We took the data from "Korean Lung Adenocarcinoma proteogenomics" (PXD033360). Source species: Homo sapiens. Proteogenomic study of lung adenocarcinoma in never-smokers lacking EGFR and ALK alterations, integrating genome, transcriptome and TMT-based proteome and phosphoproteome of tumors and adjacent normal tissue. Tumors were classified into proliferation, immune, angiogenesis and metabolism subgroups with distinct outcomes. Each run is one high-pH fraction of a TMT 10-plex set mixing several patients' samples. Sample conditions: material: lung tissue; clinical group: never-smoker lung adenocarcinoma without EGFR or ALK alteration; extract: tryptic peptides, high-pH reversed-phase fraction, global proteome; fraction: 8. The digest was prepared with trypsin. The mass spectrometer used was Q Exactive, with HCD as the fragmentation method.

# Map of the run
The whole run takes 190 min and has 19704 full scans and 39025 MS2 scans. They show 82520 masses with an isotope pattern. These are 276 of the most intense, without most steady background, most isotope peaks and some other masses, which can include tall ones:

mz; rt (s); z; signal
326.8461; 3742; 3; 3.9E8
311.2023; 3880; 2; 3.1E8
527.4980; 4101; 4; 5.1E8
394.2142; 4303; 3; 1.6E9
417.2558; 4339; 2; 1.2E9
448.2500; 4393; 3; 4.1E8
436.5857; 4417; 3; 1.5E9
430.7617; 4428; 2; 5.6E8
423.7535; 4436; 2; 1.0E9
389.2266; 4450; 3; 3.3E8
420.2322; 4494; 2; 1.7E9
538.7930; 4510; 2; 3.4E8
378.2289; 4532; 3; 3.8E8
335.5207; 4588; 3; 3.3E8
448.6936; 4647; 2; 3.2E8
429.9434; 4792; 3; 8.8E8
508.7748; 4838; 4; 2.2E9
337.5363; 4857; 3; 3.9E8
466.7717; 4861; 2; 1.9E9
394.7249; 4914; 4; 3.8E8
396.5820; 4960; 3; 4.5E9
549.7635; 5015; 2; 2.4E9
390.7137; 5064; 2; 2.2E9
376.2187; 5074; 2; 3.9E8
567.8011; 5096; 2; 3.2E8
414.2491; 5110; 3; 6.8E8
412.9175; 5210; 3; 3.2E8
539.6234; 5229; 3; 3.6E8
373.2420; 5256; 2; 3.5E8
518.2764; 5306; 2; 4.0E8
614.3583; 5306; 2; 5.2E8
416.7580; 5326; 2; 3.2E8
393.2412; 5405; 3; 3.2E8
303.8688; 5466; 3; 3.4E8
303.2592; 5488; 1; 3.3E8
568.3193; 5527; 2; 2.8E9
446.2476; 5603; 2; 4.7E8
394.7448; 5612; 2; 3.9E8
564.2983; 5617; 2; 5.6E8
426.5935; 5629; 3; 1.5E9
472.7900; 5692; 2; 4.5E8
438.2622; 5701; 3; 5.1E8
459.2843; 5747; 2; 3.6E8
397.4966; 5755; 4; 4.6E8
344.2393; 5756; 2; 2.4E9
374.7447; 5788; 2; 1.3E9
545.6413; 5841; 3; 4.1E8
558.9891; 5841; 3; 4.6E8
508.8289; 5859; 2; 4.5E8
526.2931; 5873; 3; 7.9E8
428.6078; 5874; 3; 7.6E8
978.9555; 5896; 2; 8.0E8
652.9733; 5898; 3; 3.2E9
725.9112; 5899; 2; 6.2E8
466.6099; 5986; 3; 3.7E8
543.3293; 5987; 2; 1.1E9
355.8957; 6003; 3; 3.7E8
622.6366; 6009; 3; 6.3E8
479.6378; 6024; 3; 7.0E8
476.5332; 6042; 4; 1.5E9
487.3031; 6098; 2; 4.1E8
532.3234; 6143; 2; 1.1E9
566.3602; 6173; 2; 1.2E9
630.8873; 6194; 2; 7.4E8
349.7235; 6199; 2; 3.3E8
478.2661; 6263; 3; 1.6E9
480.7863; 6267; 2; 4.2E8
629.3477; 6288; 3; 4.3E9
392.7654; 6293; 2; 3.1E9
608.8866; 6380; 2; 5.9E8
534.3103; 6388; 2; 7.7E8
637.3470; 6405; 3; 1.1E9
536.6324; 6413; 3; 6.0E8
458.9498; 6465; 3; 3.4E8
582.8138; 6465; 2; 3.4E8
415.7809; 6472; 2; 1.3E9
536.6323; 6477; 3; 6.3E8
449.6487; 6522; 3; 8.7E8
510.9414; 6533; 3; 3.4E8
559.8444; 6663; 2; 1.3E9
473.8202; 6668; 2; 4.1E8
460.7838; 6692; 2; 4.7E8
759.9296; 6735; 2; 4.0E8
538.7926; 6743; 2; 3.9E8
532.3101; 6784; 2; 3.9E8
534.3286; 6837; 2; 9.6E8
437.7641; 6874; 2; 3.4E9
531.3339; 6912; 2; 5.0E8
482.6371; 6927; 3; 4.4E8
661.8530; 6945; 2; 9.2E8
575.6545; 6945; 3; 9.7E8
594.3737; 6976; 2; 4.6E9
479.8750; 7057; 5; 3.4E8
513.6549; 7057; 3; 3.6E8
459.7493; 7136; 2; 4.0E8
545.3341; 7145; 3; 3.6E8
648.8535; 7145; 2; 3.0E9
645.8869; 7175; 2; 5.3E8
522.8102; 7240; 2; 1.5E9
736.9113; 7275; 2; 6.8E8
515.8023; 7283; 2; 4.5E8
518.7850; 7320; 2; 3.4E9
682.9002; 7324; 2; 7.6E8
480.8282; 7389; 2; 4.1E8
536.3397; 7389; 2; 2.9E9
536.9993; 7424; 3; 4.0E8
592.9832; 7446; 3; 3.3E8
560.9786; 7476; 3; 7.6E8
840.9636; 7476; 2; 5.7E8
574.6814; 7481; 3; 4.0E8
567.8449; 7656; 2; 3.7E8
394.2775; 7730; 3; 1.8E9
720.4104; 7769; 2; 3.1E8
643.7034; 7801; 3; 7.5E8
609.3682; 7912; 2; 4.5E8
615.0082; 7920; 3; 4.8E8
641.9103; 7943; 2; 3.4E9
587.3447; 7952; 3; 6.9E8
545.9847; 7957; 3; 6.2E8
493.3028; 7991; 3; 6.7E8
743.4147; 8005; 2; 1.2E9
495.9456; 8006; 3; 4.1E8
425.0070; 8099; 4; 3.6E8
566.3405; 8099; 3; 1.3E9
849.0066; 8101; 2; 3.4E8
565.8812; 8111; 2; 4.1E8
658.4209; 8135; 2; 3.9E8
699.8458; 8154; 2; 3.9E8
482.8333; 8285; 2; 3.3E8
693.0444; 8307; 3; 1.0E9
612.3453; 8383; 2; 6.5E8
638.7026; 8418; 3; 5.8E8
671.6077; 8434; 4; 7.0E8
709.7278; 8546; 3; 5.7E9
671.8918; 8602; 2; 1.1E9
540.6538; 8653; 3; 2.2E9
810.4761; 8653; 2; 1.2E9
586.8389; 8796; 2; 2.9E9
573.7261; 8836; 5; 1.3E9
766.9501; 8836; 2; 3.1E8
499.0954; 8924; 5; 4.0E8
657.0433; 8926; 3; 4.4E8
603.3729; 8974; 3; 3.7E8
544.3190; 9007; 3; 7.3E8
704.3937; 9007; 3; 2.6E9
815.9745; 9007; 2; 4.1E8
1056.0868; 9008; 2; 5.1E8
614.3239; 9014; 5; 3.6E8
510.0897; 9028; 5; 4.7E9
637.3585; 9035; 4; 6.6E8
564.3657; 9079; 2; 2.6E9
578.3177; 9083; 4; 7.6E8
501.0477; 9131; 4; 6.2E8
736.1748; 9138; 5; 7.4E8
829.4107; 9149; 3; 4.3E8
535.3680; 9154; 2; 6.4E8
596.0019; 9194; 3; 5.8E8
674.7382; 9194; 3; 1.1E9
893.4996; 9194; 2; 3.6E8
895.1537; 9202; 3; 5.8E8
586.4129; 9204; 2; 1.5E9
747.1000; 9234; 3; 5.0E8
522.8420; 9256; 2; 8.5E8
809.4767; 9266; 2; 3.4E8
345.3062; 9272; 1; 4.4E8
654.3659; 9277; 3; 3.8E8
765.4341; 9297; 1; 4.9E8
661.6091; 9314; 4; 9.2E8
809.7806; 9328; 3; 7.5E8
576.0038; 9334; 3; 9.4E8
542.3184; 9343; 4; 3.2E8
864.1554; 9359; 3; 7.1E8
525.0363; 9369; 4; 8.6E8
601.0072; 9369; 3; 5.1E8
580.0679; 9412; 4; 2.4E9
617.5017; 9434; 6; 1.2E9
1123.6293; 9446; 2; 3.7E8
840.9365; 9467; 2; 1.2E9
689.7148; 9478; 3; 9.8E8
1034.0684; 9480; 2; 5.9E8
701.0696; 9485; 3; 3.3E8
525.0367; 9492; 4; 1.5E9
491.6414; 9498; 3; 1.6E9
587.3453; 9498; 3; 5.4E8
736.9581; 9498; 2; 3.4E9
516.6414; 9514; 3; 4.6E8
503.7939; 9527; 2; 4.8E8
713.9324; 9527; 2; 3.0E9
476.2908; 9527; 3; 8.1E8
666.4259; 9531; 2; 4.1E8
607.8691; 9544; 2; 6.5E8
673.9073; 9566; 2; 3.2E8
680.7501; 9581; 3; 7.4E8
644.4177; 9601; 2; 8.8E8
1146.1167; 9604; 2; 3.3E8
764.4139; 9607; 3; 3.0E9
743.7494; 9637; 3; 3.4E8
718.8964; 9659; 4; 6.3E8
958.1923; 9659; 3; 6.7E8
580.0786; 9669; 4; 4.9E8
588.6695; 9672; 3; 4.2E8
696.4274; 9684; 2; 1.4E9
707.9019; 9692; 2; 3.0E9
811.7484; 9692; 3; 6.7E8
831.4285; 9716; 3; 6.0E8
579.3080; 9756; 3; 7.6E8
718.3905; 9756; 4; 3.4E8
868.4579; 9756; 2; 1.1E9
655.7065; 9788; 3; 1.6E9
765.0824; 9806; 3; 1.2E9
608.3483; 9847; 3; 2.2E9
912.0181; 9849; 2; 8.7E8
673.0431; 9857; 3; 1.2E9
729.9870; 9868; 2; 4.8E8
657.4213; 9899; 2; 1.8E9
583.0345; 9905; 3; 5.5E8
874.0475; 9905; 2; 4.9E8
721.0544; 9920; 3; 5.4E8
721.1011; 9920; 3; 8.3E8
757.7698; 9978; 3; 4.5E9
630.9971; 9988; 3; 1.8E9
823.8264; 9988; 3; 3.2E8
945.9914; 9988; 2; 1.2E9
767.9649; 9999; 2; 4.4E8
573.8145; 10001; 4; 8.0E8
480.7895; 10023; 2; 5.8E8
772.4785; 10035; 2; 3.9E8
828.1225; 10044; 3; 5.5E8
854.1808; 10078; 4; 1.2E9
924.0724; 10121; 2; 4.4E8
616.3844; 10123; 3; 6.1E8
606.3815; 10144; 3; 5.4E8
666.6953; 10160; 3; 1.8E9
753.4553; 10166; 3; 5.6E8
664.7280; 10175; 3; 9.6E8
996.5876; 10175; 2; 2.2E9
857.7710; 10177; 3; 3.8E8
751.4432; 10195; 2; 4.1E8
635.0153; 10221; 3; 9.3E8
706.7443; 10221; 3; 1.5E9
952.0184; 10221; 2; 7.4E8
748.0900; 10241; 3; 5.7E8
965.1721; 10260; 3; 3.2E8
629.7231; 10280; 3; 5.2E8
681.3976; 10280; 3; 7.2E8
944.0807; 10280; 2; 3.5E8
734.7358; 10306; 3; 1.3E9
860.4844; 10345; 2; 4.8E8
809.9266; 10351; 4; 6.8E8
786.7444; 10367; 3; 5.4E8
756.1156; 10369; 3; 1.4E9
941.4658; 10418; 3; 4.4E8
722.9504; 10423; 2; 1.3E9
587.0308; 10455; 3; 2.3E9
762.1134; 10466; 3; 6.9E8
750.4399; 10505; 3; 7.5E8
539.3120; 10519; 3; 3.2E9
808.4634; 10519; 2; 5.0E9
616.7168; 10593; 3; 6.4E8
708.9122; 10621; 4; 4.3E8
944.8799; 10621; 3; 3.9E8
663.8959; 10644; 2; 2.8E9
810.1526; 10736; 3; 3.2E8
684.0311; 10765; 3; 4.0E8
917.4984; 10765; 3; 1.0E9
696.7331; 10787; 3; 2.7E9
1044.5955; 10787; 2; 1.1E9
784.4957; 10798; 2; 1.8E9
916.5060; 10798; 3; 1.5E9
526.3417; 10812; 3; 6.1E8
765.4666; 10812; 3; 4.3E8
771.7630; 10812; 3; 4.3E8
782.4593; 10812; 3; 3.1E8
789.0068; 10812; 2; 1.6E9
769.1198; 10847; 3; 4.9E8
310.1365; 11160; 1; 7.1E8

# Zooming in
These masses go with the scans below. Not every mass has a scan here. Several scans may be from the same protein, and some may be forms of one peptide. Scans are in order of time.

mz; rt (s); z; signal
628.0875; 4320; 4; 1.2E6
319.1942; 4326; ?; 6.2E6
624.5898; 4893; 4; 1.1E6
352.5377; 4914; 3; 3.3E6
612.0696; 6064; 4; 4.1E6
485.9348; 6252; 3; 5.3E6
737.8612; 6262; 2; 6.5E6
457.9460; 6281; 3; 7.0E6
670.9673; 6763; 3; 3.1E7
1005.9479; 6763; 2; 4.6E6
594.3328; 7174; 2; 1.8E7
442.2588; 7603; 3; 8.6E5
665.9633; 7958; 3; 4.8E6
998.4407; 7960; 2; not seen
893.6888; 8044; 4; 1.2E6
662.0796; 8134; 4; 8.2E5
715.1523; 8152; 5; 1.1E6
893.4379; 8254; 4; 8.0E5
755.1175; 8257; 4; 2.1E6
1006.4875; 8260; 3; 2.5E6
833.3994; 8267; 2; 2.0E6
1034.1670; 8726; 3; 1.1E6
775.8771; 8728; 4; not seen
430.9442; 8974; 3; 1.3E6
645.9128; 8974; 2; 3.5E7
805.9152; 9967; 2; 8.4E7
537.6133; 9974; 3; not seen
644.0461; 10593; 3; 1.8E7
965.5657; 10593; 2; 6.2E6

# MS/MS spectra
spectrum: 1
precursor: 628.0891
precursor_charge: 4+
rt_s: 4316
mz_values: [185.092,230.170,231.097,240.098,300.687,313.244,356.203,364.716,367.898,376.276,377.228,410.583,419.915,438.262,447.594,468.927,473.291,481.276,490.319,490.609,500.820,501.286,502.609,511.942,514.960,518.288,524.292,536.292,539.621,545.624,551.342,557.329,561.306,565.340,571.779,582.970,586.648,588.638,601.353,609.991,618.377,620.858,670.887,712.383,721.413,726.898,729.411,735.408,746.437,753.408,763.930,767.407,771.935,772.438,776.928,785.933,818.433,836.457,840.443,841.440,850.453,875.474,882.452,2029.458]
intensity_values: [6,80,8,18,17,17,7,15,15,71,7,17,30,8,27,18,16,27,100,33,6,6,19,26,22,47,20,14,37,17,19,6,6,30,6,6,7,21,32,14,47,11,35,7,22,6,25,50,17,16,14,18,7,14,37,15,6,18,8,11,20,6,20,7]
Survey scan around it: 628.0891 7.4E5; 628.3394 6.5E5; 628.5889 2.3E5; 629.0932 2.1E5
Suggested sequence: [TMT6plex]-RK[TMT6plex]QEEQM[Oxidation]ETEQQNK[TMT6plex] - 99%
Source protein: PC4 and SFRS1-interacting protein (PSIP1, O75475)
Marked peaks: {"y1": 376.276, "y2": 490.319, "y3": 618.377, "y4": 746.437, "y5": 875.474, "b4 2+": 500.820, "b5 2+": 565.340, "b5 3+": 377.228, "b6 3+": 419.915, "b7 3+": 468.927, "b8 2+": 767.407, "b8 3+": 511.942, "b9 3+": 545.624, "b10 2+": 882.452, "b10 3+": 588.638, "y2-NH3": 473.291, "y3-NH3": 601.353, "y4-NH3": 729.411, "b6-NH3 2+": 620.858, "whole tag": 230.170}

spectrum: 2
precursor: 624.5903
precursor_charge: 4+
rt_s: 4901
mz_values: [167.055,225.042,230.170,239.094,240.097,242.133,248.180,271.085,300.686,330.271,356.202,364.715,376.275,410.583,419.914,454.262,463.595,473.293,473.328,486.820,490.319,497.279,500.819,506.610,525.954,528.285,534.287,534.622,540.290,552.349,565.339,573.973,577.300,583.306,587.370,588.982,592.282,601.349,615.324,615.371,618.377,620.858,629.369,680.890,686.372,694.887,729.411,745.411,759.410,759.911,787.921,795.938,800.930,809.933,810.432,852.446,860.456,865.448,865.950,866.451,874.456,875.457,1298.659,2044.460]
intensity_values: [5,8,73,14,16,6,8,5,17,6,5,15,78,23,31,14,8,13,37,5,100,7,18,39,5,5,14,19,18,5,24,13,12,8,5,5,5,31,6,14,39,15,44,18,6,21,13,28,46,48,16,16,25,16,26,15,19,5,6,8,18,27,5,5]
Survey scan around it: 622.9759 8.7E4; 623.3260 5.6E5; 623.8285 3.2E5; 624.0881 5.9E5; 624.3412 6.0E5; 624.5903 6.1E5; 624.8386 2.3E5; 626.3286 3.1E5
Suggested sequence: [TMT6plex]-RK[TMT6plex]QEEQMETEQQNK[TMT6plex] as its M+2 isotope - 99%
Source protein: PC4 and SFRS1-interacting protein (PSIP1, O75475)
Marked peaks: {"y1": 376.275, "y2": 490.319, "y3": 618.377, "b4 2+": 500.819, "b5 2+": 565.339, "b6 2+": 629.369, "b6 3+": 419.914, "b7 2+": 694.887, "b7 3+": 463.595, "b8 2+": 759.410, "b8 3+": 506.610, "b9 2+": 809.933, "b9 3+": 540.290, "b10 2+": 874.456, "b10 3+": 583.306, "y2-NH3": 473.293, "y3-NH3": 601.349, "y4-NH3": 729.411, "b6-NH3 2+": 620.858, "b7-NH3 2+": 686.372, "b9-H2O 2+": 800.930, "b10-H2O 2+": 865.448, "b10-NH3 2+": 865.950, "whole tag": 230.170, "b8 2+ 13C": 759.911, "b9 2+ 13C": 810.432, "b10-NH3 2+ 13C": 866.451}

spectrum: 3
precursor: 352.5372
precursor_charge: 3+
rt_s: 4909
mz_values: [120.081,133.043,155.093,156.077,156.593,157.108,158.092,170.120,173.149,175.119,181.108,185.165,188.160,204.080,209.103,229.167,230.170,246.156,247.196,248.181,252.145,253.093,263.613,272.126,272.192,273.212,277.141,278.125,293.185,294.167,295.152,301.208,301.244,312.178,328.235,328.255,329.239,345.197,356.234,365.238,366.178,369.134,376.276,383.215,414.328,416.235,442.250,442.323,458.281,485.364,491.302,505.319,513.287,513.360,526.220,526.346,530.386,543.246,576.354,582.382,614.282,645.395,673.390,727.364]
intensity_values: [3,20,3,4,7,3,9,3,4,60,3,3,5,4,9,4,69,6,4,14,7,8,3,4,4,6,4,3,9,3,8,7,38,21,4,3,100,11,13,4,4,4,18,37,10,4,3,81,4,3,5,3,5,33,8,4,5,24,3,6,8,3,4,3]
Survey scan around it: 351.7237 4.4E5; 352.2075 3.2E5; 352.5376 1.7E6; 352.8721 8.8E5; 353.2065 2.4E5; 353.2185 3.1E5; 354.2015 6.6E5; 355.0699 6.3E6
Suggested sequence: [TMT6plex]-VLAC[Carbamidomethyl]AHR - 99%
Source protein: Integrin alpha-9 (ITGA9, Q13797)
Marked peaks: {"y1": 175.119, "y2": 312.178, "y2 2+": 156.593, "y3": 383.215, "y4": 543.246, "y4 2+": 272.126, "y5": 614.282, "y6": 727.364, "b1": 329.239, "b2": 442.323, "b3": 513.360, "b4": 673.390, "y1-H2O": 157.108, "y1-NH3": 158.092, "y2-H2O": 294.167, "y2-NH3": 295.152, "y4-NH3": 526.220, "y4-NH3 2+": 263.613, "a1": 301.244, "a2": 414.328, "a3": 485.364, "a4": 645.395, "int(AH-CO)": 181.108, "int(AH)": 209.103, "int(C[Carbamidomethyl]AH)": 369.134, "imm C(cam)": 133.043, "whole tag": 230.170}

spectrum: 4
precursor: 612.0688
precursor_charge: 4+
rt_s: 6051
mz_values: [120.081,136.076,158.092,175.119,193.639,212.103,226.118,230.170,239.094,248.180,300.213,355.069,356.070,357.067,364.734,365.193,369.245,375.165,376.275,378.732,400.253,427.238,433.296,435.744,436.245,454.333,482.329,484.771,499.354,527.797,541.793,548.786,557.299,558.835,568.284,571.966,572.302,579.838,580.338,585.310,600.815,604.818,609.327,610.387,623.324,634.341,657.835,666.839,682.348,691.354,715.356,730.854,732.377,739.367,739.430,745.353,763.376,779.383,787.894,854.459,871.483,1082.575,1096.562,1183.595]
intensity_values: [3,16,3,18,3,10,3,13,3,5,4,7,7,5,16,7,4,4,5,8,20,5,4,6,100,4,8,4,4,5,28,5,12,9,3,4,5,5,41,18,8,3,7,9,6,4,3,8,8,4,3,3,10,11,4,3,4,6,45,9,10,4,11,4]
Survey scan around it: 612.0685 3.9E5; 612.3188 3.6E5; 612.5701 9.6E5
Suggested sequence: [TMT6plex]-RLQEDPNYSPQRFPNAQR - 99%
Source protein: Large proline-rich protein BAG6 (BAG6, P46379)
Marked peaks: {"y1": 175.119, "y5": 585.310, "y6": 732.377, "y9 2+": 557.299, "y10 2+": 600.815, "y11 2+": 682.348, "y12 2+": 739.367, "y13 2+": 787.894, "b1 2+": 193.639, "b2": 499.354, "b4 2+": 378.732, "b5": 871.483, "b5 2+": 436.245, "b6 2+": 484.771, "b7": 1082.575, "b7 2+": 541.793, "b8 2+": 623.324, "b9 2+": 666.839, "b12 3+": 571.966, "b15 3+": 691.354, "y1-NH3": 158.092, "y5-NH3": 568.284, "y9-NH3": 1096.562, "y9-NH3 2+": 548.786, "y10-NH3": 1183.595, "y12-NH3 2+": 730.854, "b2-NH3": 482.329, "b3-NH3": 610.387, "b4-NH3": 739.430, "b5-NH3": 854.459, "b5-H2O 2+": 427.238, "b9-H2O 2+": 657.835, "int(PN)": 212.103, "int(PQ)": 226.118, "int(PNY)": 375.165, "imm F": 120.081, "imm Y": 136.076, "whole tag": 230.170, "b12 3+ 13C": 572.302}

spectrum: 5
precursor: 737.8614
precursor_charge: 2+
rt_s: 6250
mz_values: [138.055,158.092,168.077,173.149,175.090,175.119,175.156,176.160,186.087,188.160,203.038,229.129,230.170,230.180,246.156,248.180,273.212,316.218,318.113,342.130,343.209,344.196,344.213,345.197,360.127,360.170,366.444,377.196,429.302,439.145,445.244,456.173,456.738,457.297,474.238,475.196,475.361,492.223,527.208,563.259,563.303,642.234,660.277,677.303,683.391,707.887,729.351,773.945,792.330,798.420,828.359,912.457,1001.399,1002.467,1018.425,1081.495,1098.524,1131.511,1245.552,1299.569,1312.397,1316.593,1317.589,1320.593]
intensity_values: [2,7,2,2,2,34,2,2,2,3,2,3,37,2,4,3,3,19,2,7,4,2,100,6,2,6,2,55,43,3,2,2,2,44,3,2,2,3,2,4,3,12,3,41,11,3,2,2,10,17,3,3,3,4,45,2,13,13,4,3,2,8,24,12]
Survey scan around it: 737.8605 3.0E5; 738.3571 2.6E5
Suggested sequence: [TMT6plex]-NIPEDNADMAR - 99%
Source protein: Bifunctional purine biosynthesis protein ATIC (ATIC, P31939)
Marked peaks: {"y1": 175.119, "y2": 246.156, "y3": 377.196, "y4": 492.223, "y5": 563.259, "y6": 677.303, "y7": 792.330, "y9": 1018.425, "y10": 1131.511, "b1": 344.213, "b2": 457.297, "b4": 683.391, "b5": 798.420, "b6": 912.457, "b8": 1098.524, "y1-NH3": 158.092, "y2-NH3": 229.129, "y3-NH3": 360.170, "y4-NH3": 475.196, "y6-NH3": 660.277, "y9-NH3": 1001.399, "b8-NH3": 1081.495, "a1": 316.218, "a2": 429.302, "prec-NH3 2+": 729.351, "int(NA)": 186.087, "int(ADM)": 318.113, "int(PED)": 342.130, "int(PEDN)": 456.173, "int(PEDNA)": 527.208, "int(PEDNAD)": 642.234, "whole tag": 230.170}

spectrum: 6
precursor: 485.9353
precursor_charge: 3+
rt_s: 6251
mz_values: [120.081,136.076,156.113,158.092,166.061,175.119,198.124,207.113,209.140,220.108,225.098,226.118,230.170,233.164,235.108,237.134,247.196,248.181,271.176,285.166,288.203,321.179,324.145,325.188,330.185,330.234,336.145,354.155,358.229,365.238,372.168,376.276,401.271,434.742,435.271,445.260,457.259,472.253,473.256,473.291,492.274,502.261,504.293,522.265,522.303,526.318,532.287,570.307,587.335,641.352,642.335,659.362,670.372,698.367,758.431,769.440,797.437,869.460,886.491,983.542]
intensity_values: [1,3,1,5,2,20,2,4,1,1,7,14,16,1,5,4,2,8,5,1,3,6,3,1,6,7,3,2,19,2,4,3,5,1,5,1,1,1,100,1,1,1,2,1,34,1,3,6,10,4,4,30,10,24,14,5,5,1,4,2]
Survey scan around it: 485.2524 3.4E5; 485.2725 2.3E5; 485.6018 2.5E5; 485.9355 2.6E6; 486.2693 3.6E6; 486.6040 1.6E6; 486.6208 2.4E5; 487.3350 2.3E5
Suggested sequence: [TMT6plex]-QDPQVHSFIR - 99%
Source protein: Inactive rhomboid protein 1 (RHBDF1, Q96CC6)
Marked peaks: {"y1": 175.119, "y2": 288.203, "y3": 435.271, "y4": 522.303, "y5": 659.362, "y5 2+": 330.185, "y6": 758.431, "y7": 886.491, "y8": 983.542, "y8 2+": 492.274, "b1": 358.229, "b2": 473.256, "b3": 570.307, "b4": 698.367, "b5": 797.437, "y1-NH3": 158.092, "y2-NH3": 271.176, "y4-H2O": 504.293, "y5-NH3": 642.335, "y5-H2O 2+": 321.179, "y7-NH3": 869.460, "y7-H2O 2+": 434.742, "b7-H2O 2+": 502.261, "a1": 330.234, "a2": 445.260, "a4": 670.372, "a5": 769.440, "int(PQ-CO)": 198.124, "int(SF-CO)": 207.113, "int(VH-CO)": 209.140, "int(HS)": 225.098, "int(PQ)": 226.118, "int(SF)": 235.108, "int(VH)": 237.134, "int(PQV)": 325.188, "int(HSF-H2O)": 354.155, "int(HSF)": 372.168, "imm F": 120.081, "whole tag": 230.170}

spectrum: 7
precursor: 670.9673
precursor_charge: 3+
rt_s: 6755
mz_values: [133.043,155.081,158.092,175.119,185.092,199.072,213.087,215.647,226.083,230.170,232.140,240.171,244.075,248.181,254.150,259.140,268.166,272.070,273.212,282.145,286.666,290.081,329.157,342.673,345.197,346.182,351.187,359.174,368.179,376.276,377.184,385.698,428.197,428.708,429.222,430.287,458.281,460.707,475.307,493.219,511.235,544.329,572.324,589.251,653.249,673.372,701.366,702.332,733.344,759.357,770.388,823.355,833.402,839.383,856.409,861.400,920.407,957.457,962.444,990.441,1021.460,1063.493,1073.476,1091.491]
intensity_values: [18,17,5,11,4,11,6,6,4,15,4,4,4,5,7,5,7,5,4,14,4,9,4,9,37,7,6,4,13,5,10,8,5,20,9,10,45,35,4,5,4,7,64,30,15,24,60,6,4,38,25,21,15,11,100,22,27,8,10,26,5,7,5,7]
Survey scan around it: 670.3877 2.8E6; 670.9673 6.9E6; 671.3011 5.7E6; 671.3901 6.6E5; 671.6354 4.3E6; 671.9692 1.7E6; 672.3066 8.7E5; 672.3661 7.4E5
Suggested sequence: [TMT6plex]-DINEC[Carbamidomethyl]ETPGIC[Carbamidomethyl]M[Oxidation]NGR - 99%
Source protein: Fibrillin-1 (FBN1, P35555)
Marked peaks: {"y1": 175.119, "y2": 232.140, "y3": 346.182, "y4": 493.219, "y5": 653.249, "y7": 823.355, "y8": 920.407, "y8 2+": 460.707, "y9": 1021.460, "y9 2+": 511.235, "b1": 345.197, "b2": 458.281, "b3": 572.324, "b4": 701.366, "b5": 861.400, "b6": 990.441, "b7": 1091.491, "y1-NH3": 158.092, "y3-NH3": 329.157, "y4-CH4SO": 429.222, "y5-CH4SO": 589.251, "y6-CH4SO": 702.332, "y7-CH4SO": 759.357, "y8-CH4SO": 856.409, "y8-CH4SO 2+": 428.708, "y9-CH4SO": 957.457, "b7-H2O": 1073.476, "a2": 430.287, "a3": 544.329, "a4": 673.372, "a5": 833.402, "a6": 962.444, "a7": 1063.493, "int(PG)": 155.081, "int(PGI)": 268.166, "int(EC[Carbamidomethyl]-H2O)": 272.070, "int(EC[Carbamidomethyl])": 290.081, "int(PGIC[Carbamidomethyl])": 428.197, "imm C(cam)": 133.043, "whole tag": 230.170}

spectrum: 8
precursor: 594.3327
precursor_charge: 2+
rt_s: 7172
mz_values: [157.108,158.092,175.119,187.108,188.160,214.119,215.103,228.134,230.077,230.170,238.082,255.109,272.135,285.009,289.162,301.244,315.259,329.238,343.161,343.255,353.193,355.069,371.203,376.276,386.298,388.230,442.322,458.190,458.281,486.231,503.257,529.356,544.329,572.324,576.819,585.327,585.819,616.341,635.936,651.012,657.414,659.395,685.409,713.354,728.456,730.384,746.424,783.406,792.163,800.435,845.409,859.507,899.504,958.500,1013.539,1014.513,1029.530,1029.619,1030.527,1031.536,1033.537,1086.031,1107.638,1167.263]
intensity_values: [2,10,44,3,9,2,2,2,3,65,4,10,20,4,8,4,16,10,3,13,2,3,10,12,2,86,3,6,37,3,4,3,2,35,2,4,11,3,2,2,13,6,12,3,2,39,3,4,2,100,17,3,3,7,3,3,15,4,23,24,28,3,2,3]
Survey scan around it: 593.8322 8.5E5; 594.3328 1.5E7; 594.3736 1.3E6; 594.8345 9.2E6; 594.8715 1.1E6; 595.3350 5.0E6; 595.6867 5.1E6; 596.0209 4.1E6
Suggested sequence: [TMT6plex]-IDNLDVNR - 99%
Source protein: PC4 and SFRS1-interacting protein (PSIP1, O75475)
Marked peaks: {"y1": 175.119, "y2": 289.162, "y3": 388.230, "y4": 503.257, "y5": 616.341, "y6": 730.384, "y7": 845.409, "b1": 343.255, "b2": 458.281, "b3": 572.324, "b4": 685.409, "b5": 800.435, "b6": 899.504, "b7": 1013.539, "y1-H2O": 157.108, "y1-NH3": 158.092, "y2-NH3": 272.135, "y3-NH3": 371.203, "y4-NH3": 486.231, "y6-NH3": 713.354, "b5-NH3": 783.406, "a1": 315.259, "a3": 544.329, "a4": 657.414, "prec-H2O 2+": 585.327, "prec-NH3 2+": 585.819, "int(DV-CO)": 187.108, "int(VN)": 214.119, "int(DV)": 215.103, "int(NL)": 228.134, "int(DN)": 230.077, "int(DNL)": 343.161, "int(DNLD)": 458.190, "whole tag": 230.170}

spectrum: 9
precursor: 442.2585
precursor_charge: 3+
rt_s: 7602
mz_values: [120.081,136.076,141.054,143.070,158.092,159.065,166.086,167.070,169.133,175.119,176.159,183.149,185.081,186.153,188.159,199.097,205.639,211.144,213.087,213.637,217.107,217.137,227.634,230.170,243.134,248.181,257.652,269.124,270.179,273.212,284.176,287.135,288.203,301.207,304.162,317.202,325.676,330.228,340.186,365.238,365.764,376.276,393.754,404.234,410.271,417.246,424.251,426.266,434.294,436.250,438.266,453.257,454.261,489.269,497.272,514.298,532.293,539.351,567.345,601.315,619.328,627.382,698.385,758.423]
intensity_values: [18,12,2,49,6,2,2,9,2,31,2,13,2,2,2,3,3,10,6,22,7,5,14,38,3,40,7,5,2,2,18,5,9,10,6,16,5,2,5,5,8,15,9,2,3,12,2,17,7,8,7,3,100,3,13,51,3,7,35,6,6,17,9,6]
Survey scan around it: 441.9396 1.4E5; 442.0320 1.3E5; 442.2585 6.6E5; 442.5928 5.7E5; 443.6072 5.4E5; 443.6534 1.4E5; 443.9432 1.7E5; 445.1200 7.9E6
Suggested sequence: [TMT6plex]-SHLMLPLER - 99%
Source protein: Inactive rhomboid protein 1 (RHBDF1, Q96CC6)
Marked peaks: {"y1": 175.119, "y2": 304.162, "y3": 417.246, "y4": 514.298, "y4 2+": 257.652, "y5": 627.382, "y6": 758.423, "b1": 317.202, "b2": 454.261, "b2 2+": 227.634, "b3": 567.345, "b3 2+": 284.176, "b4": 698.385, "y1-NH3": 158.092, "y2-NH3": 287.135, "y4-NH3": 497.272, "a2": 426.266, "a3": 539.351, "int(LP-CO)": 183.149, "int(LP)": 211.144, "int(LE)": 243.134, "int(PLE)": 340.186, "whole tag": 230.170}

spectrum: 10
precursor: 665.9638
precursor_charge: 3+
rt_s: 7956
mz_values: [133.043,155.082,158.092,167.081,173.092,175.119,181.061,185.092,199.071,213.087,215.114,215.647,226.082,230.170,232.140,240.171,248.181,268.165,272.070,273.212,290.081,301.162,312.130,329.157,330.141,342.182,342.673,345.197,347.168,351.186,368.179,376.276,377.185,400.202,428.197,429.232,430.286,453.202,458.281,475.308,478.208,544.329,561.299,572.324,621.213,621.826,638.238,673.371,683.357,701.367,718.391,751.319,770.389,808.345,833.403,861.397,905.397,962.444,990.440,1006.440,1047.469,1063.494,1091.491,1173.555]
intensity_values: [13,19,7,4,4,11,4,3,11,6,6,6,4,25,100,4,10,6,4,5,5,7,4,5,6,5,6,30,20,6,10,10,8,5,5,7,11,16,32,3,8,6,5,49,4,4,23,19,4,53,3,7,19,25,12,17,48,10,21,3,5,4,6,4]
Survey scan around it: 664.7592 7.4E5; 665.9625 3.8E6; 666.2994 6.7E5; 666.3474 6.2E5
Compared with scan 7, the neutral mass is about 15.01 Da lighter. The peaks in common include that scan's b2, b3, b4, b5, b6, b7, y1 and y2. Shifted by that mass, divided by the ion's charge: scan 7's y4 to 478.208, y5 to 638.238, y7 to 808.345, y8 to 905.397, y8 2+ to 453.202.
Suggested sequence: [TMT6plex]-DINEC[Carbamidomethyl]ETPGIC[Carbamidomethyl]MN[Deamidated]GR - 99%
Source protein: Fibrillin-1 (FBN1, P35555)
Marked peaks: {"y1": 175.119, "y2": 232.140, "y3": 347.168, "y4": 478.208, "y5": 638.238, "y6": 751.319, "y7": 808.345, "y8": 905.397, "y8 2+": 453.202, "y9": 1006.440, "b1": 345.197, "b2": 458.281, "b3": 572.324, "b4": 701.367, "b5": 861.397, "b6": 990.440, "b7": 1091.491, "y1-NH3": 158.092, "y2-NH3": 215.114, "y3-H2O": 329.157, "y3-NH3": 330.141, "y5-NH3": 621.213, "b4-H2O": 683.357, "a2": 430.286, "a3": 544.329, "a4": 673.371, "a5": 833.403, "a6": 962.444, "a7": 1063.494, "int(PG)": 155.082, "int(PGI)": 268.165, "int(EC[Carbamidomethyl]-H2O)": 272.070, "int(EC[Carbamidomethyl])": 290.081, "int(PGIC[Carbamidomethyl])": 428.197, "imm C(cam)": 133.043, "whole tag": 230.170}

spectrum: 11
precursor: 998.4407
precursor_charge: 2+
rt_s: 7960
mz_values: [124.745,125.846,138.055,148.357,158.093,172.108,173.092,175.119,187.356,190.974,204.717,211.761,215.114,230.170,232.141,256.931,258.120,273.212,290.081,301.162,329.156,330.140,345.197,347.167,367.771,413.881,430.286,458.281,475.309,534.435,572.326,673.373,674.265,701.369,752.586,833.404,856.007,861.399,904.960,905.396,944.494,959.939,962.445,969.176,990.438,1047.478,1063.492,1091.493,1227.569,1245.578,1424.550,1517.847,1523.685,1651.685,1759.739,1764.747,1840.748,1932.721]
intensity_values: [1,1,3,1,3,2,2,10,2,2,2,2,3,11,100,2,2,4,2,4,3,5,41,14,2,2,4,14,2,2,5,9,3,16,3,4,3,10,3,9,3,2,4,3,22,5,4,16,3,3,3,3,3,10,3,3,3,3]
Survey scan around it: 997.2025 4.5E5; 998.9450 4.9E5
Same neutral mass as scan 10, at another charge and at about the same time. The peaks in common include scan 10's b4, b5, b6, b7, y1, y2, y3 and y8.
Suggested sequence: [TMT6plex]-DINEC[Carbamidomethyl]ETPGIC[Carbamidomethyl]MN[Deamidated]GR - 99%
Source protein: Fibrillin-1 (FBN1, P35555)
Marked peaks: {"y1": 175.119, "y2": 232.141, "y3": 347.167, "y8": 905.396, "y12": 1424.550, "y14": 1651.685, "b1": 345.197, "b2": 458.281, "b3": 572.326, "b4": 701.369, "b5": 861.399, "b6": 990.438, "b7": 1091.493, "b13": 1764.747, "y1-NH3": 158.093, "y2-NH3": 215.114, "y3-H2O": 329.156, "y3-NH3": 330.140, "a2": 430.286, "a4": 673.373, "a5": 833.404, "a6": 962.445, "a7": 1063.492, "int(EC[Carbamidomethyl])": 290.081, "int(PGIC[Carbamidomethyl]MN[Deamidated])": 674.265, "whole tag": 230.170}

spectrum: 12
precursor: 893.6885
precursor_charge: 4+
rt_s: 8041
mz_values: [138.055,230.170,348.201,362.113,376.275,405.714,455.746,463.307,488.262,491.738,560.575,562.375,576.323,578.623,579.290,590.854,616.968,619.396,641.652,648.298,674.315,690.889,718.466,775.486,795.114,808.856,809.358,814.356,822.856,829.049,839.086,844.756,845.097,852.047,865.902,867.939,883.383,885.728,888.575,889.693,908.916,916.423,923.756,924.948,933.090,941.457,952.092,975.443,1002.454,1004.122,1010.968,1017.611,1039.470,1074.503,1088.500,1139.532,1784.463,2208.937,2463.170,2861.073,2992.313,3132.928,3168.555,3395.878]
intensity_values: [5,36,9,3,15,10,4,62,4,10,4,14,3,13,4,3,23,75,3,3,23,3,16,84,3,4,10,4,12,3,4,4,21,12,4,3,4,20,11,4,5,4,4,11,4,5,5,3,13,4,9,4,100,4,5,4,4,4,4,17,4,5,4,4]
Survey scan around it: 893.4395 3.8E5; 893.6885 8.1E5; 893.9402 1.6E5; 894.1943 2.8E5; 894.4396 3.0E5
Suggested sequence: [TMT6plex]-SGNC[Carbamidomethyl]YLDIRPRGDN[Deamidated]GDTAC[Carbamidomethyl]SNEIGVGVSK[TMT6plex] as its M+1 isotope - 90%
Source protein: Fibrillin-1 (FBN1, P35555)
Marked peaks: {"y1": 376.275, "y2": 463.307, "y3": 562.375, "y4": 619.396, "y5": 718.466, "y6": 775.486, "y7": 888.575, "y8": 1017.611, "y22 3+": 844.756, "b3": 488.262, "b4": 648.298, "b7": 1039.470, "b13 3+": 578.623, "b14 2+": 924.948, "b14 3+": 616.968, "b16 2+": 1010.968, "b16 3+": 674.315, "b21 3+": 852.047, "y19-H2O 2+": 1074.503, "b14-NH3 2+": 916.423, "b16-NH3 2+": 1002.454, "b18-NH3 2+": 1088.500, "b26-NH3": 2992.313, "int(C[Carbamidomethyl]SN)": 362.113, "whole tag": 230.170, "y22 3+ 13C": 845.097}

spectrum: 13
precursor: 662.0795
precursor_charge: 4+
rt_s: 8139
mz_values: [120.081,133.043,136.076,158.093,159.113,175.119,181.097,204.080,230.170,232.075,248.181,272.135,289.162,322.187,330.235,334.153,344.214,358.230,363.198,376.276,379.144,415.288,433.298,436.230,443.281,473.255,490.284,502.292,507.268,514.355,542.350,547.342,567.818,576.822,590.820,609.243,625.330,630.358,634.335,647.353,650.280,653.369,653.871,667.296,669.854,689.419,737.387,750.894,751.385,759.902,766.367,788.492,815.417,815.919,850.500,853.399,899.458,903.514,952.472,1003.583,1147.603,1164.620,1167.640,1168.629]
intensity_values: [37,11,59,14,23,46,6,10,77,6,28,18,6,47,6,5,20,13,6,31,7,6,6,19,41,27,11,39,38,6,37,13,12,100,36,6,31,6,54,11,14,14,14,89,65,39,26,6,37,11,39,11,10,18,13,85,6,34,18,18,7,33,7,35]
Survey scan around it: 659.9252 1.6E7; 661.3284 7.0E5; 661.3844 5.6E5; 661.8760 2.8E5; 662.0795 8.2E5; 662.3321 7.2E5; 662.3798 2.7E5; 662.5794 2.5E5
Suggested sequence: [TMT6plex]-NVVFVDM[Oxidation]GHSAYQVSVC[Carbamidomethyl]AFNR - 90%
Source protein: Heat shock 70 kDa protein 4 (HSPA4, P34932)
Marked peaks: {"y1": 175.119, "y2": 289.162, "y3": 436.230, "y4": 507.268, "y5": 667.296, "y5 2+": 334.153, "y6": 766.367, "y7": 853.399, "y8": 952.472, "b1": 344.214, "b2": 443.281, "b3": 542.350, "b4": 689.419, "b5": 788.492, "b6": 903.514, "y1-NH3": 158.093, "y2-NH3": 272.135, "a2": 415.288, "a3": 514.355, "int(C[Carbamidomethyl]A-CO)": 204.080, "int(C[Carbamidomethyl]A)": 232.075, "int(C[Carbamidomethyl]AF)": 379.144, "imm F": 120.081, "imm C(cam)": 133.043, "imm Y": 136.076, "whole tag": 230.170}

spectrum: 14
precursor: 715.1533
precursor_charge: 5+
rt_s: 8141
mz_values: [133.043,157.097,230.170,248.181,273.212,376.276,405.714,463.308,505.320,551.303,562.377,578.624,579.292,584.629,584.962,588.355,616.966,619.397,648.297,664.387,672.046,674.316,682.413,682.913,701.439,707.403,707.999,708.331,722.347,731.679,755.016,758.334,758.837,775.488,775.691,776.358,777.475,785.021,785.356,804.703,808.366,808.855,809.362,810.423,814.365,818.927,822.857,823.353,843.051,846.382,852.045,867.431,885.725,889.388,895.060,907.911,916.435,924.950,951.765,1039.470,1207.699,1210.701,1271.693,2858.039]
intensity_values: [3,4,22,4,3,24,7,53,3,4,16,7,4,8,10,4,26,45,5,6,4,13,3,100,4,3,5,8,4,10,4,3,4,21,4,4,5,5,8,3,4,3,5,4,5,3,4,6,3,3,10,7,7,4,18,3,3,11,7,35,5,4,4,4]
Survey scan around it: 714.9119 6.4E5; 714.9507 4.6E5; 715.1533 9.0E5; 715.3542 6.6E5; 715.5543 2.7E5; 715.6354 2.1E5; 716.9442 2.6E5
Suggested sequence: [TMT6plex]-SGNC[Carbamidomethyl]YLDIRPRGDN[Deamidated]GDTAC[Carbamidomethyl]SNEIGVGVSK[TMT6plex] as its M+1 isotope - 90%
Source protein: Fibrillin-1 (FBN1, P35555)
Marked peaks: {"y1": 376.276, "y2": 463.308, "y3": 562.377, "y4": 619.397, "y6": 775.488, "b4": 648.297, "b7": 1039.470, "b13 2+": 867.431, "b13 3+": 578.624, "b14 2+": 924.950, "b14 3+": 616.966, "b16 3+": 674.316, "b17 3+": 707.999, "b18 3+": 731.679, "b19 3+": 785.021, "b21 3+": 852.045, "b22 3+": 895.060, "b24 3+": 951.765, "y5-NH3": 701.439, "b14-NH3 2+": 916.435, "int(GV)": 157.097, "imm C(cam)": 133.043, "whole tag": 230.170, "b17 3+ 13C": 708.331, "b19 3+ 13C": 785.356}

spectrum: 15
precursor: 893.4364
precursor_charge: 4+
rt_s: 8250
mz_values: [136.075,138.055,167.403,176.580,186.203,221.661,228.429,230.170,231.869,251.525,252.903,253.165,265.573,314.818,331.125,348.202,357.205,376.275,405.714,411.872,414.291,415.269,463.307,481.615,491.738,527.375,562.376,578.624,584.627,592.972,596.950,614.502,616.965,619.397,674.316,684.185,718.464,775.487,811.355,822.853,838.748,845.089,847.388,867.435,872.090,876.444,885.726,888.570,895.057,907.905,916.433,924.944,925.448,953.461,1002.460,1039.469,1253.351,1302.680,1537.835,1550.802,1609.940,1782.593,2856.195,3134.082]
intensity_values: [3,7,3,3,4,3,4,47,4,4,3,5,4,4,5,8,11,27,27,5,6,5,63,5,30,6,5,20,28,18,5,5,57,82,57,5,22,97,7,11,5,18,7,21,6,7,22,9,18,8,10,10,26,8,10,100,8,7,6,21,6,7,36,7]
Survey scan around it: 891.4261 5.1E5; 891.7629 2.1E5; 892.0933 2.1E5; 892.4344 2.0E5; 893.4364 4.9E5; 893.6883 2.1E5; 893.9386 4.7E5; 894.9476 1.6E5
Suggested sequence: [TMT6plex]-SGNC[Carbamidomethyl]YLDIRPRGDN[Deamidated]GDTAC[Carbamidomethyl]SNEIGVGVSK[TMT6plex] - 90%
Source protein: Fibrillin-1 (FBN1, P35555)
Marked peaks: {"y1": 376.275, "y2": 463.307, "y3": 562.376, "y4": 619.397, "y5": 718.464, "y6": 775.487, "y7": 888.570, "y13": 1550.802, "b5": 811.355, "b7": 1039.469, "b13 2+": 867.435, "b13 3+": 578.624, "b14 2+": 924.944, "b14 3+": 616.965, "b15 2+": 953.461, "b16 3+": 674.316, "b22 3+": 895.057, "b14-NH3 2+": 916.433, "b16-NH3 2+": 1002.460, "int(SNE)": 331.125, "imm Y": 136.075, "whole tag": 230.170}

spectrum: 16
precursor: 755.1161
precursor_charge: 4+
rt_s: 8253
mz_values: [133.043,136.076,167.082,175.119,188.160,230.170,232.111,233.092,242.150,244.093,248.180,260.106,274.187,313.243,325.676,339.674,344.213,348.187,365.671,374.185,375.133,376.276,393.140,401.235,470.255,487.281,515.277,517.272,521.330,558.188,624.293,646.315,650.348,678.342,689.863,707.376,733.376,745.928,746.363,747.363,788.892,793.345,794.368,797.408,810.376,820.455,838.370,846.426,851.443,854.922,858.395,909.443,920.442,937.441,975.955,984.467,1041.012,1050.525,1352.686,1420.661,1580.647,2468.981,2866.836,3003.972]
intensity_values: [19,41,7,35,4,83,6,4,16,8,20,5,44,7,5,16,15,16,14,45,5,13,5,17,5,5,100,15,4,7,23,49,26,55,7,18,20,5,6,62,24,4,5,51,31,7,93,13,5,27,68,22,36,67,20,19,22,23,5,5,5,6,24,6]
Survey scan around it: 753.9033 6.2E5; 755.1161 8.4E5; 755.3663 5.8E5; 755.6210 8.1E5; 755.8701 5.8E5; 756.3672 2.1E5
Suggested sequence: [TMT6plex]-NGNYC[Carbamidomethyl]VLQMDQSYK[TMT6plex]PDENEVR - 99%
Source protein: Bifunctional purine biosynthesis protein ATIC (ATIC, P31939)
Marked peaks: {"y1": 175.119, "y2": 274.187, "y4": 517.272, "y5": 646.315, "y7": 858.395, "y9 2+": 689.863, "y10 2+": 733.376, "y11 2+": 797.408, "y12 2+": 854.922, "y13 2+": 920.442, "y14 2+": 984.467, "y15 2+": 1041.012, "b1": 344.213, "b2": 401.235, "b3": 515.277, "b4": 678.342, "b5": 838.370, "b6": 937.441, "b7": 1050.525, "y11-NH3 2+": 788.892, "y14-NH3 2+": 975.955, "a3": 487.281, "a4": 650.348, "a5": 810.376, "a6": 909.443, "int(C[Carbamidomethyl]V-CO)": 232.111, "int(LQ)": 242.150, "int(DQ)": 244.093, "int(C[Carbamidomethyl]V)": 260.106, "int(QMD)": 375.133, "int(YK[TMT6plex])": 521.330, "imm C(cam)": 133.043, "imm Y": 136.076, "whole tag": 230.170}

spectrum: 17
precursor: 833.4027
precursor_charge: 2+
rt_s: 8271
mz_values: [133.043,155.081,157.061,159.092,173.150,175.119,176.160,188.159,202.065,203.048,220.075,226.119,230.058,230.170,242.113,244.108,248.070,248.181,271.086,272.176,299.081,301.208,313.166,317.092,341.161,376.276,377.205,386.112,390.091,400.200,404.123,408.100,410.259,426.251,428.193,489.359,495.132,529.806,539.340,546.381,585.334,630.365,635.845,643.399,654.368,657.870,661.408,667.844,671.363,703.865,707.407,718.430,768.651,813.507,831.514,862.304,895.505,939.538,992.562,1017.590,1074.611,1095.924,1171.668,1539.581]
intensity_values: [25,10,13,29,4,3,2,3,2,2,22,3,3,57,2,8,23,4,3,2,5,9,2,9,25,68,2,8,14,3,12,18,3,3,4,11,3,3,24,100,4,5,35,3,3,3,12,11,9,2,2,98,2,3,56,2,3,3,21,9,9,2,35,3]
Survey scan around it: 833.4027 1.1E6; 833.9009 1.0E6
Suggested sequence: C[Carbamidomethyl]SC[Carbamidomethyl]SPGWIGDGIK[TMT6plex] - 99%
Source protein: Fibrillin-1 (FBN1, P35555)
Marked peaks: {"y1": 376.276, "y2": 489.359, "y3": 546.381, "y4": 661.408, "y5": 718.430, "y6": 831.514, "y7": 1017.590, "y8": 1074.611, "y9": 1171.668, "b2": 248.070, "b3": 408.100, "b4": 495.132, "y4-H2O": 643.399, "y6-H2O": 813.507, "b2-H2O": 230.058, "b3-H2O": 390.091, "a1": 133.043, "a2": 220.075, "int(PG)": 155.081, "int(SPG)": 242.113, "int(GW)": 244.108, "int(PGW)": 341.161, "int(SPGW)": 428.193, "imm W": 159.092, "whole tag": 230.170}

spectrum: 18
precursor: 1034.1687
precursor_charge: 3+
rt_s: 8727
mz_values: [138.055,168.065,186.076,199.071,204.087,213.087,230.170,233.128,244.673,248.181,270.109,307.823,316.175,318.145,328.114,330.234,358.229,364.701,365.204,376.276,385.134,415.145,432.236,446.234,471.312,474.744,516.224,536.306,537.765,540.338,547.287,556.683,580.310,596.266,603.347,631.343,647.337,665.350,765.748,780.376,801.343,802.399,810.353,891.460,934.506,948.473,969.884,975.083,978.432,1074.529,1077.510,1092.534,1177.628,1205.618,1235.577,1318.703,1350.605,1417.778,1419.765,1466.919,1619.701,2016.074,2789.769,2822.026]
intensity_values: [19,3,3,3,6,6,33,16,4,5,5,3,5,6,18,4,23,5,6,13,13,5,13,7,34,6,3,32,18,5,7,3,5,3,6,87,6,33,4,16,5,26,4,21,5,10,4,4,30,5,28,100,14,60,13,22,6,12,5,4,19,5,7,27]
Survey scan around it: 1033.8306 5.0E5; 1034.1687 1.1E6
Suggested sequence: [TMT6plex]-QIC[Carbamidomethyl]PYGSGIIVGPDDSAVDM[Oxidation]DEC[Carbamidomethyl]K[TMT6plex] - 90%
Source protein: Fibrillin-1 (FBN1, P35555)
Marked peaks: {"y1": 376.276, "y2": 536.306, "y3": 665.350, "y4": 780.376, "y21 2+": 1235.577, "b1": 358.229, "b2": 471.312, "b3": 631.343, "b5": 891.460, "b6": 948.473, "b8": 1092.534, "b9": 1205.618, "b10": 1318.703, "b11": 1417.778, "y3-H2O": 647.337, "y7-CH4SO": 1077.510, "y10-CH4SO": 1350.605, "y13-CH4SO": 1619.701, "b8-H2O": 1074.529, "a1": 330.234, "a3": 603.347, "a9": 1177.628, "int(PD)": 213.087, "int(GPD)": 270.109, "int(PYG)": 318.145, "int(PDD)": 328.114, "int(GPDD)": 385.134, "int(PDDS)": 415.145, "whole tag": 230.170}

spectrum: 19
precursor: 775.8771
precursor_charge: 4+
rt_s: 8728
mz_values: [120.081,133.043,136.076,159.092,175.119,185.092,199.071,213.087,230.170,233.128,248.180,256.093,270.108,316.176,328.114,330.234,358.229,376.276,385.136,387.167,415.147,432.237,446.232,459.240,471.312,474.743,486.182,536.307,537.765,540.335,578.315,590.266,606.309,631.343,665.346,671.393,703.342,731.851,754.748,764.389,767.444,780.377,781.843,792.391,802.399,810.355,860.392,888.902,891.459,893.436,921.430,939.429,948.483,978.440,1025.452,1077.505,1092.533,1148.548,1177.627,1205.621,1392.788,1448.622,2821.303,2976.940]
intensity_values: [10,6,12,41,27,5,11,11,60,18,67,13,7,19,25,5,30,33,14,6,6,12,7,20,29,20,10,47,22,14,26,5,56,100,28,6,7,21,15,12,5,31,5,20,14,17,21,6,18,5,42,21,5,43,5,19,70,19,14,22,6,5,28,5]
The same neutral mass as scan 18, at another charge and at about the same time. Shared peaks include that scan's b5, b6, b8, b9, y1, y2, y3 and y4.
Suggested sequence: [TMT6plex]-QIC[Carbamidomethyl]PYGSGIIVGPDDSAVDM[Oxidation]DEC[Carbamidomethyl]K[TMT6plex] - 90%
Source protein: Fibrillin-1 (FBN1, P35555)
Marked peaks: {"y1": 376.276, "y2": 536.307, "y3": 665.346, "y4": 780.377, "b1": 358.229, "b2": 471.312, "b3": 631.343, "b5": 891.459, "b6": 948.483, "b8": 1092.533, "b9": 1205.621, "y6-CH4SO": 978.440, "y7-CH4SO": 1077.505, "y8-CH4SO": 1148.548, "y15-H2O 2+": 939.429, "a1": 330.234, "a9": 1177.627, "int(GPD)": 270.108, "int(PDD)": 328.114, "int(GPDD)": 385.136, "int(PDDS)": 415.147, "int(PDDSA)": 486.182, "imm C(cam)": 133.043, "imm Y": 136.076, "whole tag": 230.170}

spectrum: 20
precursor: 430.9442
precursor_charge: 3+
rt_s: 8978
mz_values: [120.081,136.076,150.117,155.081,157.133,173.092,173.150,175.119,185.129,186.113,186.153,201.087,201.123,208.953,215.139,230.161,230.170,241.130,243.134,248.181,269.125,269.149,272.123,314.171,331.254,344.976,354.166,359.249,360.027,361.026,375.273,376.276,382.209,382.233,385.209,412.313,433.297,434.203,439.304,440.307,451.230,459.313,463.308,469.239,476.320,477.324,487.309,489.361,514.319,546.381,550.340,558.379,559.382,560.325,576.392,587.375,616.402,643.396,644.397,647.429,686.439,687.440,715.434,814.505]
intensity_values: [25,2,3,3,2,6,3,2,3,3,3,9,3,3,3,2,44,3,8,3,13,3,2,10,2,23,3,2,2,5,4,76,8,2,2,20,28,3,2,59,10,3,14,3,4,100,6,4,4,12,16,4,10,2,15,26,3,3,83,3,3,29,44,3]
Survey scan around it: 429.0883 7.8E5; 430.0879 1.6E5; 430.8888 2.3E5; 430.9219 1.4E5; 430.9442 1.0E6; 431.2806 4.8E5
Suggested sequence: [TMT6plex]-PLFGAVTK[TMT6plex] - 99%
Source protein: Fibrillin-1 (FBN1, P35555)
Marked peaks: {"y1": 376.276, "y2": 477.324, "y3": 576.392, "y4": 647.429, "b2": 440.307, "b3": 587.375, "b4": 644.397, "b5": 715.434, "b6": 814.505, "y1-NH3": 359.249, "y2-H2O": 459.313, "y2-H2O 2+": 230.161, "y3-H2O": 558.379, "y5-H2O": 686.439, "a2": 412.313, "a3": 559.382, "a4": 616.402, "a5": 687.440, "int(VT)": 201.123, "imm F": 120.081, "whole tag": 230.170}

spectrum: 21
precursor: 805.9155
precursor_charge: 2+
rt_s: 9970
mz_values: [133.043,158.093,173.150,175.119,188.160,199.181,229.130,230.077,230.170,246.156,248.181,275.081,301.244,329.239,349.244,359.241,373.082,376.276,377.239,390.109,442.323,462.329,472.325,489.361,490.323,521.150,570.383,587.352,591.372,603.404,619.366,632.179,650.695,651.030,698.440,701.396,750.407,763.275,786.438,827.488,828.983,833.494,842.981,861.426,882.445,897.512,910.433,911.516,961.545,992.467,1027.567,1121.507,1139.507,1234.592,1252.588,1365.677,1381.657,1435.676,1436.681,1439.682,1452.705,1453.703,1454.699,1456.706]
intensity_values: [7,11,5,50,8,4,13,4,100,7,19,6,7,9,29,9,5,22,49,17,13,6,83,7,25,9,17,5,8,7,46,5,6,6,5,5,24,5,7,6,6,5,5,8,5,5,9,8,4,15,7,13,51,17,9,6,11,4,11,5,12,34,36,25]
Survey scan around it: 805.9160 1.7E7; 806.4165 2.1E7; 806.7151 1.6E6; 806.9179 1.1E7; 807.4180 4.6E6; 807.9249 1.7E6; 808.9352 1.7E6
Suggested sequence: [TMT6plex]-FLEMC[Carbamidomethyl]NDLLAR - 99%
Source protein: Heat shock 70 kDa protein 4 (HSPA4, P34932)
Marked peaks: {"y1": 175.119, "y2": 246.156, "y3": 359.241, "y4": 472.325, "y5": 587.352, "y6": 701.396, "y7": 861.426, "y8": 992.467, "y9": 1121.507, "y10": 1234.592, "b1": 377.239, "b2": 490.323, "b3": 619.366, "b4": 750.407, "b5": 910.433, "b7": 1139.507, "b8": 1252.588, "b9": 1365.677, "y1-NH3": 158.093, "y2-NH3": 229.130, "a1": 349.244, "a2": 462.329, "a3": 591.372, "a5": 882.445, "int(ND)": 230.077, "int(C[Carbamidomethyl]N)": 275.081, "int(C[Carbamidomethyl]ND)": 390.109, "int(MC[Carbamidomethyl]ND)": 521.150, "imm C(cam)": 133.043, "whole tag": 230.170}

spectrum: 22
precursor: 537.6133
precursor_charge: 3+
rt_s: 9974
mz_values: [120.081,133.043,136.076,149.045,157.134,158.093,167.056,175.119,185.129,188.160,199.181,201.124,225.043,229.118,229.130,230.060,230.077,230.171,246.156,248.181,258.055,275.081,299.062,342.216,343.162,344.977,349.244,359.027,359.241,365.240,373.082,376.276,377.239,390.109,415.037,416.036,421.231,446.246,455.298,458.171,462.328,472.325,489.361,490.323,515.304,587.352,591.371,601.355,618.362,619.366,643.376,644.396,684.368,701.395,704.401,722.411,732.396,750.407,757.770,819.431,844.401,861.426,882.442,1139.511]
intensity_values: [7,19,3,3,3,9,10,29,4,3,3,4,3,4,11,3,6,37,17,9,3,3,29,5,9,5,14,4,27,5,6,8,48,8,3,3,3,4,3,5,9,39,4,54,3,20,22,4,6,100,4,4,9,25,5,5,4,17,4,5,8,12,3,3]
The same neutral mass as scan 21, at another charge and at about the same time. Shared peaks include scan 21's b7, y1, y2, y3, y4, y5, y6 and y7.
Suggested sequence: [TMT6plex]-FLEMC[Carbamidomethyl]NDLLAR - 99%
Source protein: Heat shock 70 kDa protein 4 (HSPA4, P34932)
Marked peaks: {"y1": 175.119, "y2": 246.156, "y3": 359.241, "y4": 472.325, "y5": 587.352, "y6": 701.395, "y7": 861.426, "b1": 377.239, "b2": 490.323, "b3": 619.366, "b4": 750.407, "b7": 1139.511, "y1-NH3": 158.093, "y2-NH3": 229.130, "y3-NH3": 342.216, "y4-NH3": 455.298, "y6-NH3": 684.368, "y7-NH3": 844.401, "b3-H2O": 601.355, "b4-H2O": 732.396, "a1": 349.244, "a2": 462.328, "a3": 591.371, "a4": 722.411, "int(LA-CO)": 157.134, "int(LA)": 185.129, "int(DL-CO)": 201.124, "int(DL)": 229.118, "int(ND)": 230.077, "int(C[Carbamidomethyl]N)": 275.081, "int(NDL)": 343.162, "int(C[Carbamidomethyl]ND)": 390.109, "imm F": 120.081, "imm C(cam)": 133.043, "whole tag": 230.171}

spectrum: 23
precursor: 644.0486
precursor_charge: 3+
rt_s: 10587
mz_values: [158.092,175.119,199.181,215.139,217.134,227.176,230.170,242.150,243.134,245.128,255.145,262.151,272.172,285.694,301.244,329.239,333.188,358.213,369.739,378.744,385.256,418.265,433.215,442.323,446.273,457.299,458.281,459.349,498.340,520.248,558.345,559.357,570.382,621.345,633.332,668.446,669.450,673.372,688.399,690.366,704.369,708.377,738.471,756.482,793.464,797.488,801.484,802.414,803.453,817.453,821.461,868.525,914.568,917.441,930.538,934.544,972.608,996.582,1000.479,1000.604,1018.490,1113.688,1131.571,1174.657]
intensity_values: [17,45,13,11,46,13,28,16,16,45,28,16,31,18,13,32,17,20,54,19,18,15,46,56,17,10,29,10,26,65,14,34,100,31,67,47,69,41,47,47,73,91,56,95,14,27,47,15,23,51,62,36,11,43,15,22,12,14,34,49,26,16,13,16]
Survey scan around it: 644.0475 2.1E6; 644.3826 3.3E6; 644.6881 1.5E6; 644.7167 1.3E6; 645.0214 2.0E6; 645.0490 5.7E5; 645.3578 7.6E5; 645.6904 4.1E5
Suggested sequence: [TMT6plex]-VIQVSPFLLALSGNSR - 99%
Source protein: Ribonuclease P protein subunit p14 (RPP14, O95059)
Marked peaks: {"y1": 175.119, "y2": 262.151, "y4": 433.215, "y5": 520.248, "y6": 633.332, "y7": 704.369, "y8": 817.453, "y9": 930.538, "y11": 1174.657, "b1": 329.239, "b2": 442.323, "b3": 570.382, "b4": 669.450, "b5": 756.482, "b7": 1000.604, "b8": 1113.688, "y1-NH3": 158.092, "b5-H2O": 738.471, "a1": 301.244, "a7": 972.608, "int(LL-CO)": 199.181, "int(PF-CO)": 217.134, "int(LL)": 227.176, "int(IQ)": 242.150, "int(PF)": 245.128, "int(PFL)": 358.213, "whole tag": 230.170}
Apparently also in the isolation window: [TMT6plex]-GLGTDEDTLIEILASR (3+, m/z 644.69): y3 333.188, y4 446.273, b3 457.299, b4 558.345, y5 559.357, b5 673.372, y6 688.399, y7 801.484, b6 802.414, y8 914.568, b7 917.441, b8 1018.490, b9 1131.571

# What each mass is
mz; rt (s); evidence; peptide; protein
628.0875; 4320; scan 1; [TMT6plex]-RK[TMT6plex]QEEQM[Oxidation]ETEQQNK[TMT6plex]; PSIP1
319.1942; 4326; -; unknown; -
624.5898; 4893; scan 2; [TMT6plex]-RK[TMT6plex]QEEQMETEQQNK[TMT6plex] as its M+2 isotope; PSIP1
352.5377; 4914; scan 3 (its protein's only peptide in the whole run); [TMT6plex]-VLAC[Carbamidomethyl]AHR; ITGA9 (rests on one peptide)
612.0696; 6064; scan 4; [TMT6plex]-RLQEDPNYSPQRFPNAQR; BAG6
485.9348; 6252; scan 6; [TMT6plex]-QDPQVHSFIR; RHBDF1
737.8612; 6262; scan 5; [TMT6plex]-NIPEDNADMAR; ATIC
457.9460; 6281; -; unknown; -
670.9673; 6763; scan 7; [TMT6plex]-DINEC[Carbamidomethyl]ETPGIC[Carbamidomethyl]M[Oxidation]NGR; FBN1
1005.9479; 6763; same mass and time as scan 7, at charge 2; [TMT6plex]-DINEC[Carbamidomethyl]ETPGIC[Carbamidomethyl]M[Oxidation]NGR; FBN1
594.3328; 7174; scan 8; [TMT6plex]-IDNLDVNR; PSIP1
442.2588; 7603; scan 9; [TMT6plex]-SHLMLPLER; RHBDF1
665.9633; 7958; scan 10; [TMT6plex]-DINEC[Carbamidomethyl]ETPGIC[Carbamidomethyl]MN[Deamidated]GR; FBN1
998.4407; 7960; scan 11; [TMT6plex]-DINEC[Carbamidomethyl]ETPGIC[Carbamidomethyl]MN[Deamidated]GR; FBN1
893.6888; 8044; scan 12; [TMT6plex]-SGNC[Carbamidomethyl]YLDIRPRGDN[Deamidated]GDTAC[Carbamidomethyl]SNEIGVGVSK[TMT6plex] as its M+1 isotope; FBN1
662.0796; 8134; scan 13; [TMT6plex]-NVVFVDM[Oxidation]GHSAYQVSVC[Carbamidomethyl]AFNR; HSPA4
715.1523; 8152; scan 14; [TMT6plex]-SGNC[Carbamidomethyl]YLDIRPRGDN[Deamidated]GDTAC[Carbamidomethyl]SNEIGVGVSK[TMT6plex] as its M+1 isotope; FBN1
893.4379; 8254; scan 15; [TMT6plex]-SGNC[Carbamidomethyl]YLDIRPRGDN[Deamidated]GDTAC[Carbamidomethyl]SNEIGVGVSK[TMT6plex]; FBN1
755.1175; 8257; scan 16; [TMT6plex]-NGNYC[Carbamidomethyl]VLQMDQSYK[TMT6plex]PDENEVR; ATIC
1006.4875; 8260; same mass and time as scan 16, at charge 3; [TMT6plex]-NGNYC[Carbamidomethyl]VLQMDQSYK[TMT6plex]PDENEVR; ATIC
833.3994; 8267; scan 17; C[Carbamidomethyl]SC[Carbamidomethyl]SPGWIGDGIK[TMT6plex]; FBN1
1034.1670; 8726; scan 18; [TMT6plex]-QIC[Carbamidomethyl]PYGSGIIVGPDDSAVDM[Oxidation]DEC[Carbamidomethyl]K[TMT6plex]; FBN1
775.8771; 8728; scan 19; [TMT6plex]-QIC[Carbamidomethyl]PYGSGIIVGPDDSAVDM[Oxidation]DEC[Carbamidomethyl]K[TMT6plex]; FBN1
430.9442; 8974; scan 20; [TMT6plex]-PLFGAVTK[TMT6plex]; FBN1
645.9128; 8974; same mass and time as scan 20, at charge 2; [TMT6plex]-PLFGAVTK[TMT6plex]; FBN1
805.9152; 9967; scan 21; [TMT6plex]-FLEMC[Carbamidomethyl]NDLLAR; HSPA4
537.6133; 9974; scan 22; [TMT6plex]-FLEMC[Carbamidomethyl]NDLLAR; HSPA4
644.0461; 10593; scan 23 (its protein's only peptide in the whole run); [TMT6plex]-VIQVSPFLLALSGNSR; RPP14 (rests on one peptide)
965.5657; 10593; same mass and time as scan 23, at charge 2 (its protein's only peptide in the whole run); [TMT6plex]-VIQVSPFLLALSGNSR; RPP14 (rests on one peptide)

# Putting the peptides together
- Scans 1, 2 and 8: 2 peptides of PC4 and SFRS1-interacting protein (PSIP1, O75475). These scans cover residues 316-329 and 365-372 of its 530 residues.
- Scans 5 and 16: 2 peptides of Bifunctional purine biosynthesis protein ATIC (ATIC, P31939). These scans cover residues 80-90 and 359-379 of its 592 residues.
- Scans 6 and 9: 2 peptides of Inactive rhomboid protein 1 (RHBDF1, Q96CC6). These scans cover residues 314-322 and 481-490 of its 855 residues.
- Scans 7, 10, 11, 12, 14, 15, 17, 18, 19 and 20: 5 peptides of Fibrillin-1 (FBN1, P35555). These scans cover residues 613-627, 673-680, 1348-1360, 1531-1559 and 2109-2132 of its 2871 residues.
- Scans 13, 21 and 22: 2 peptides of Heat shock 70 kDa protein 4 (HSPA4, P34932). These scans cover residues 197-217 and 306-316 of its 840 residues.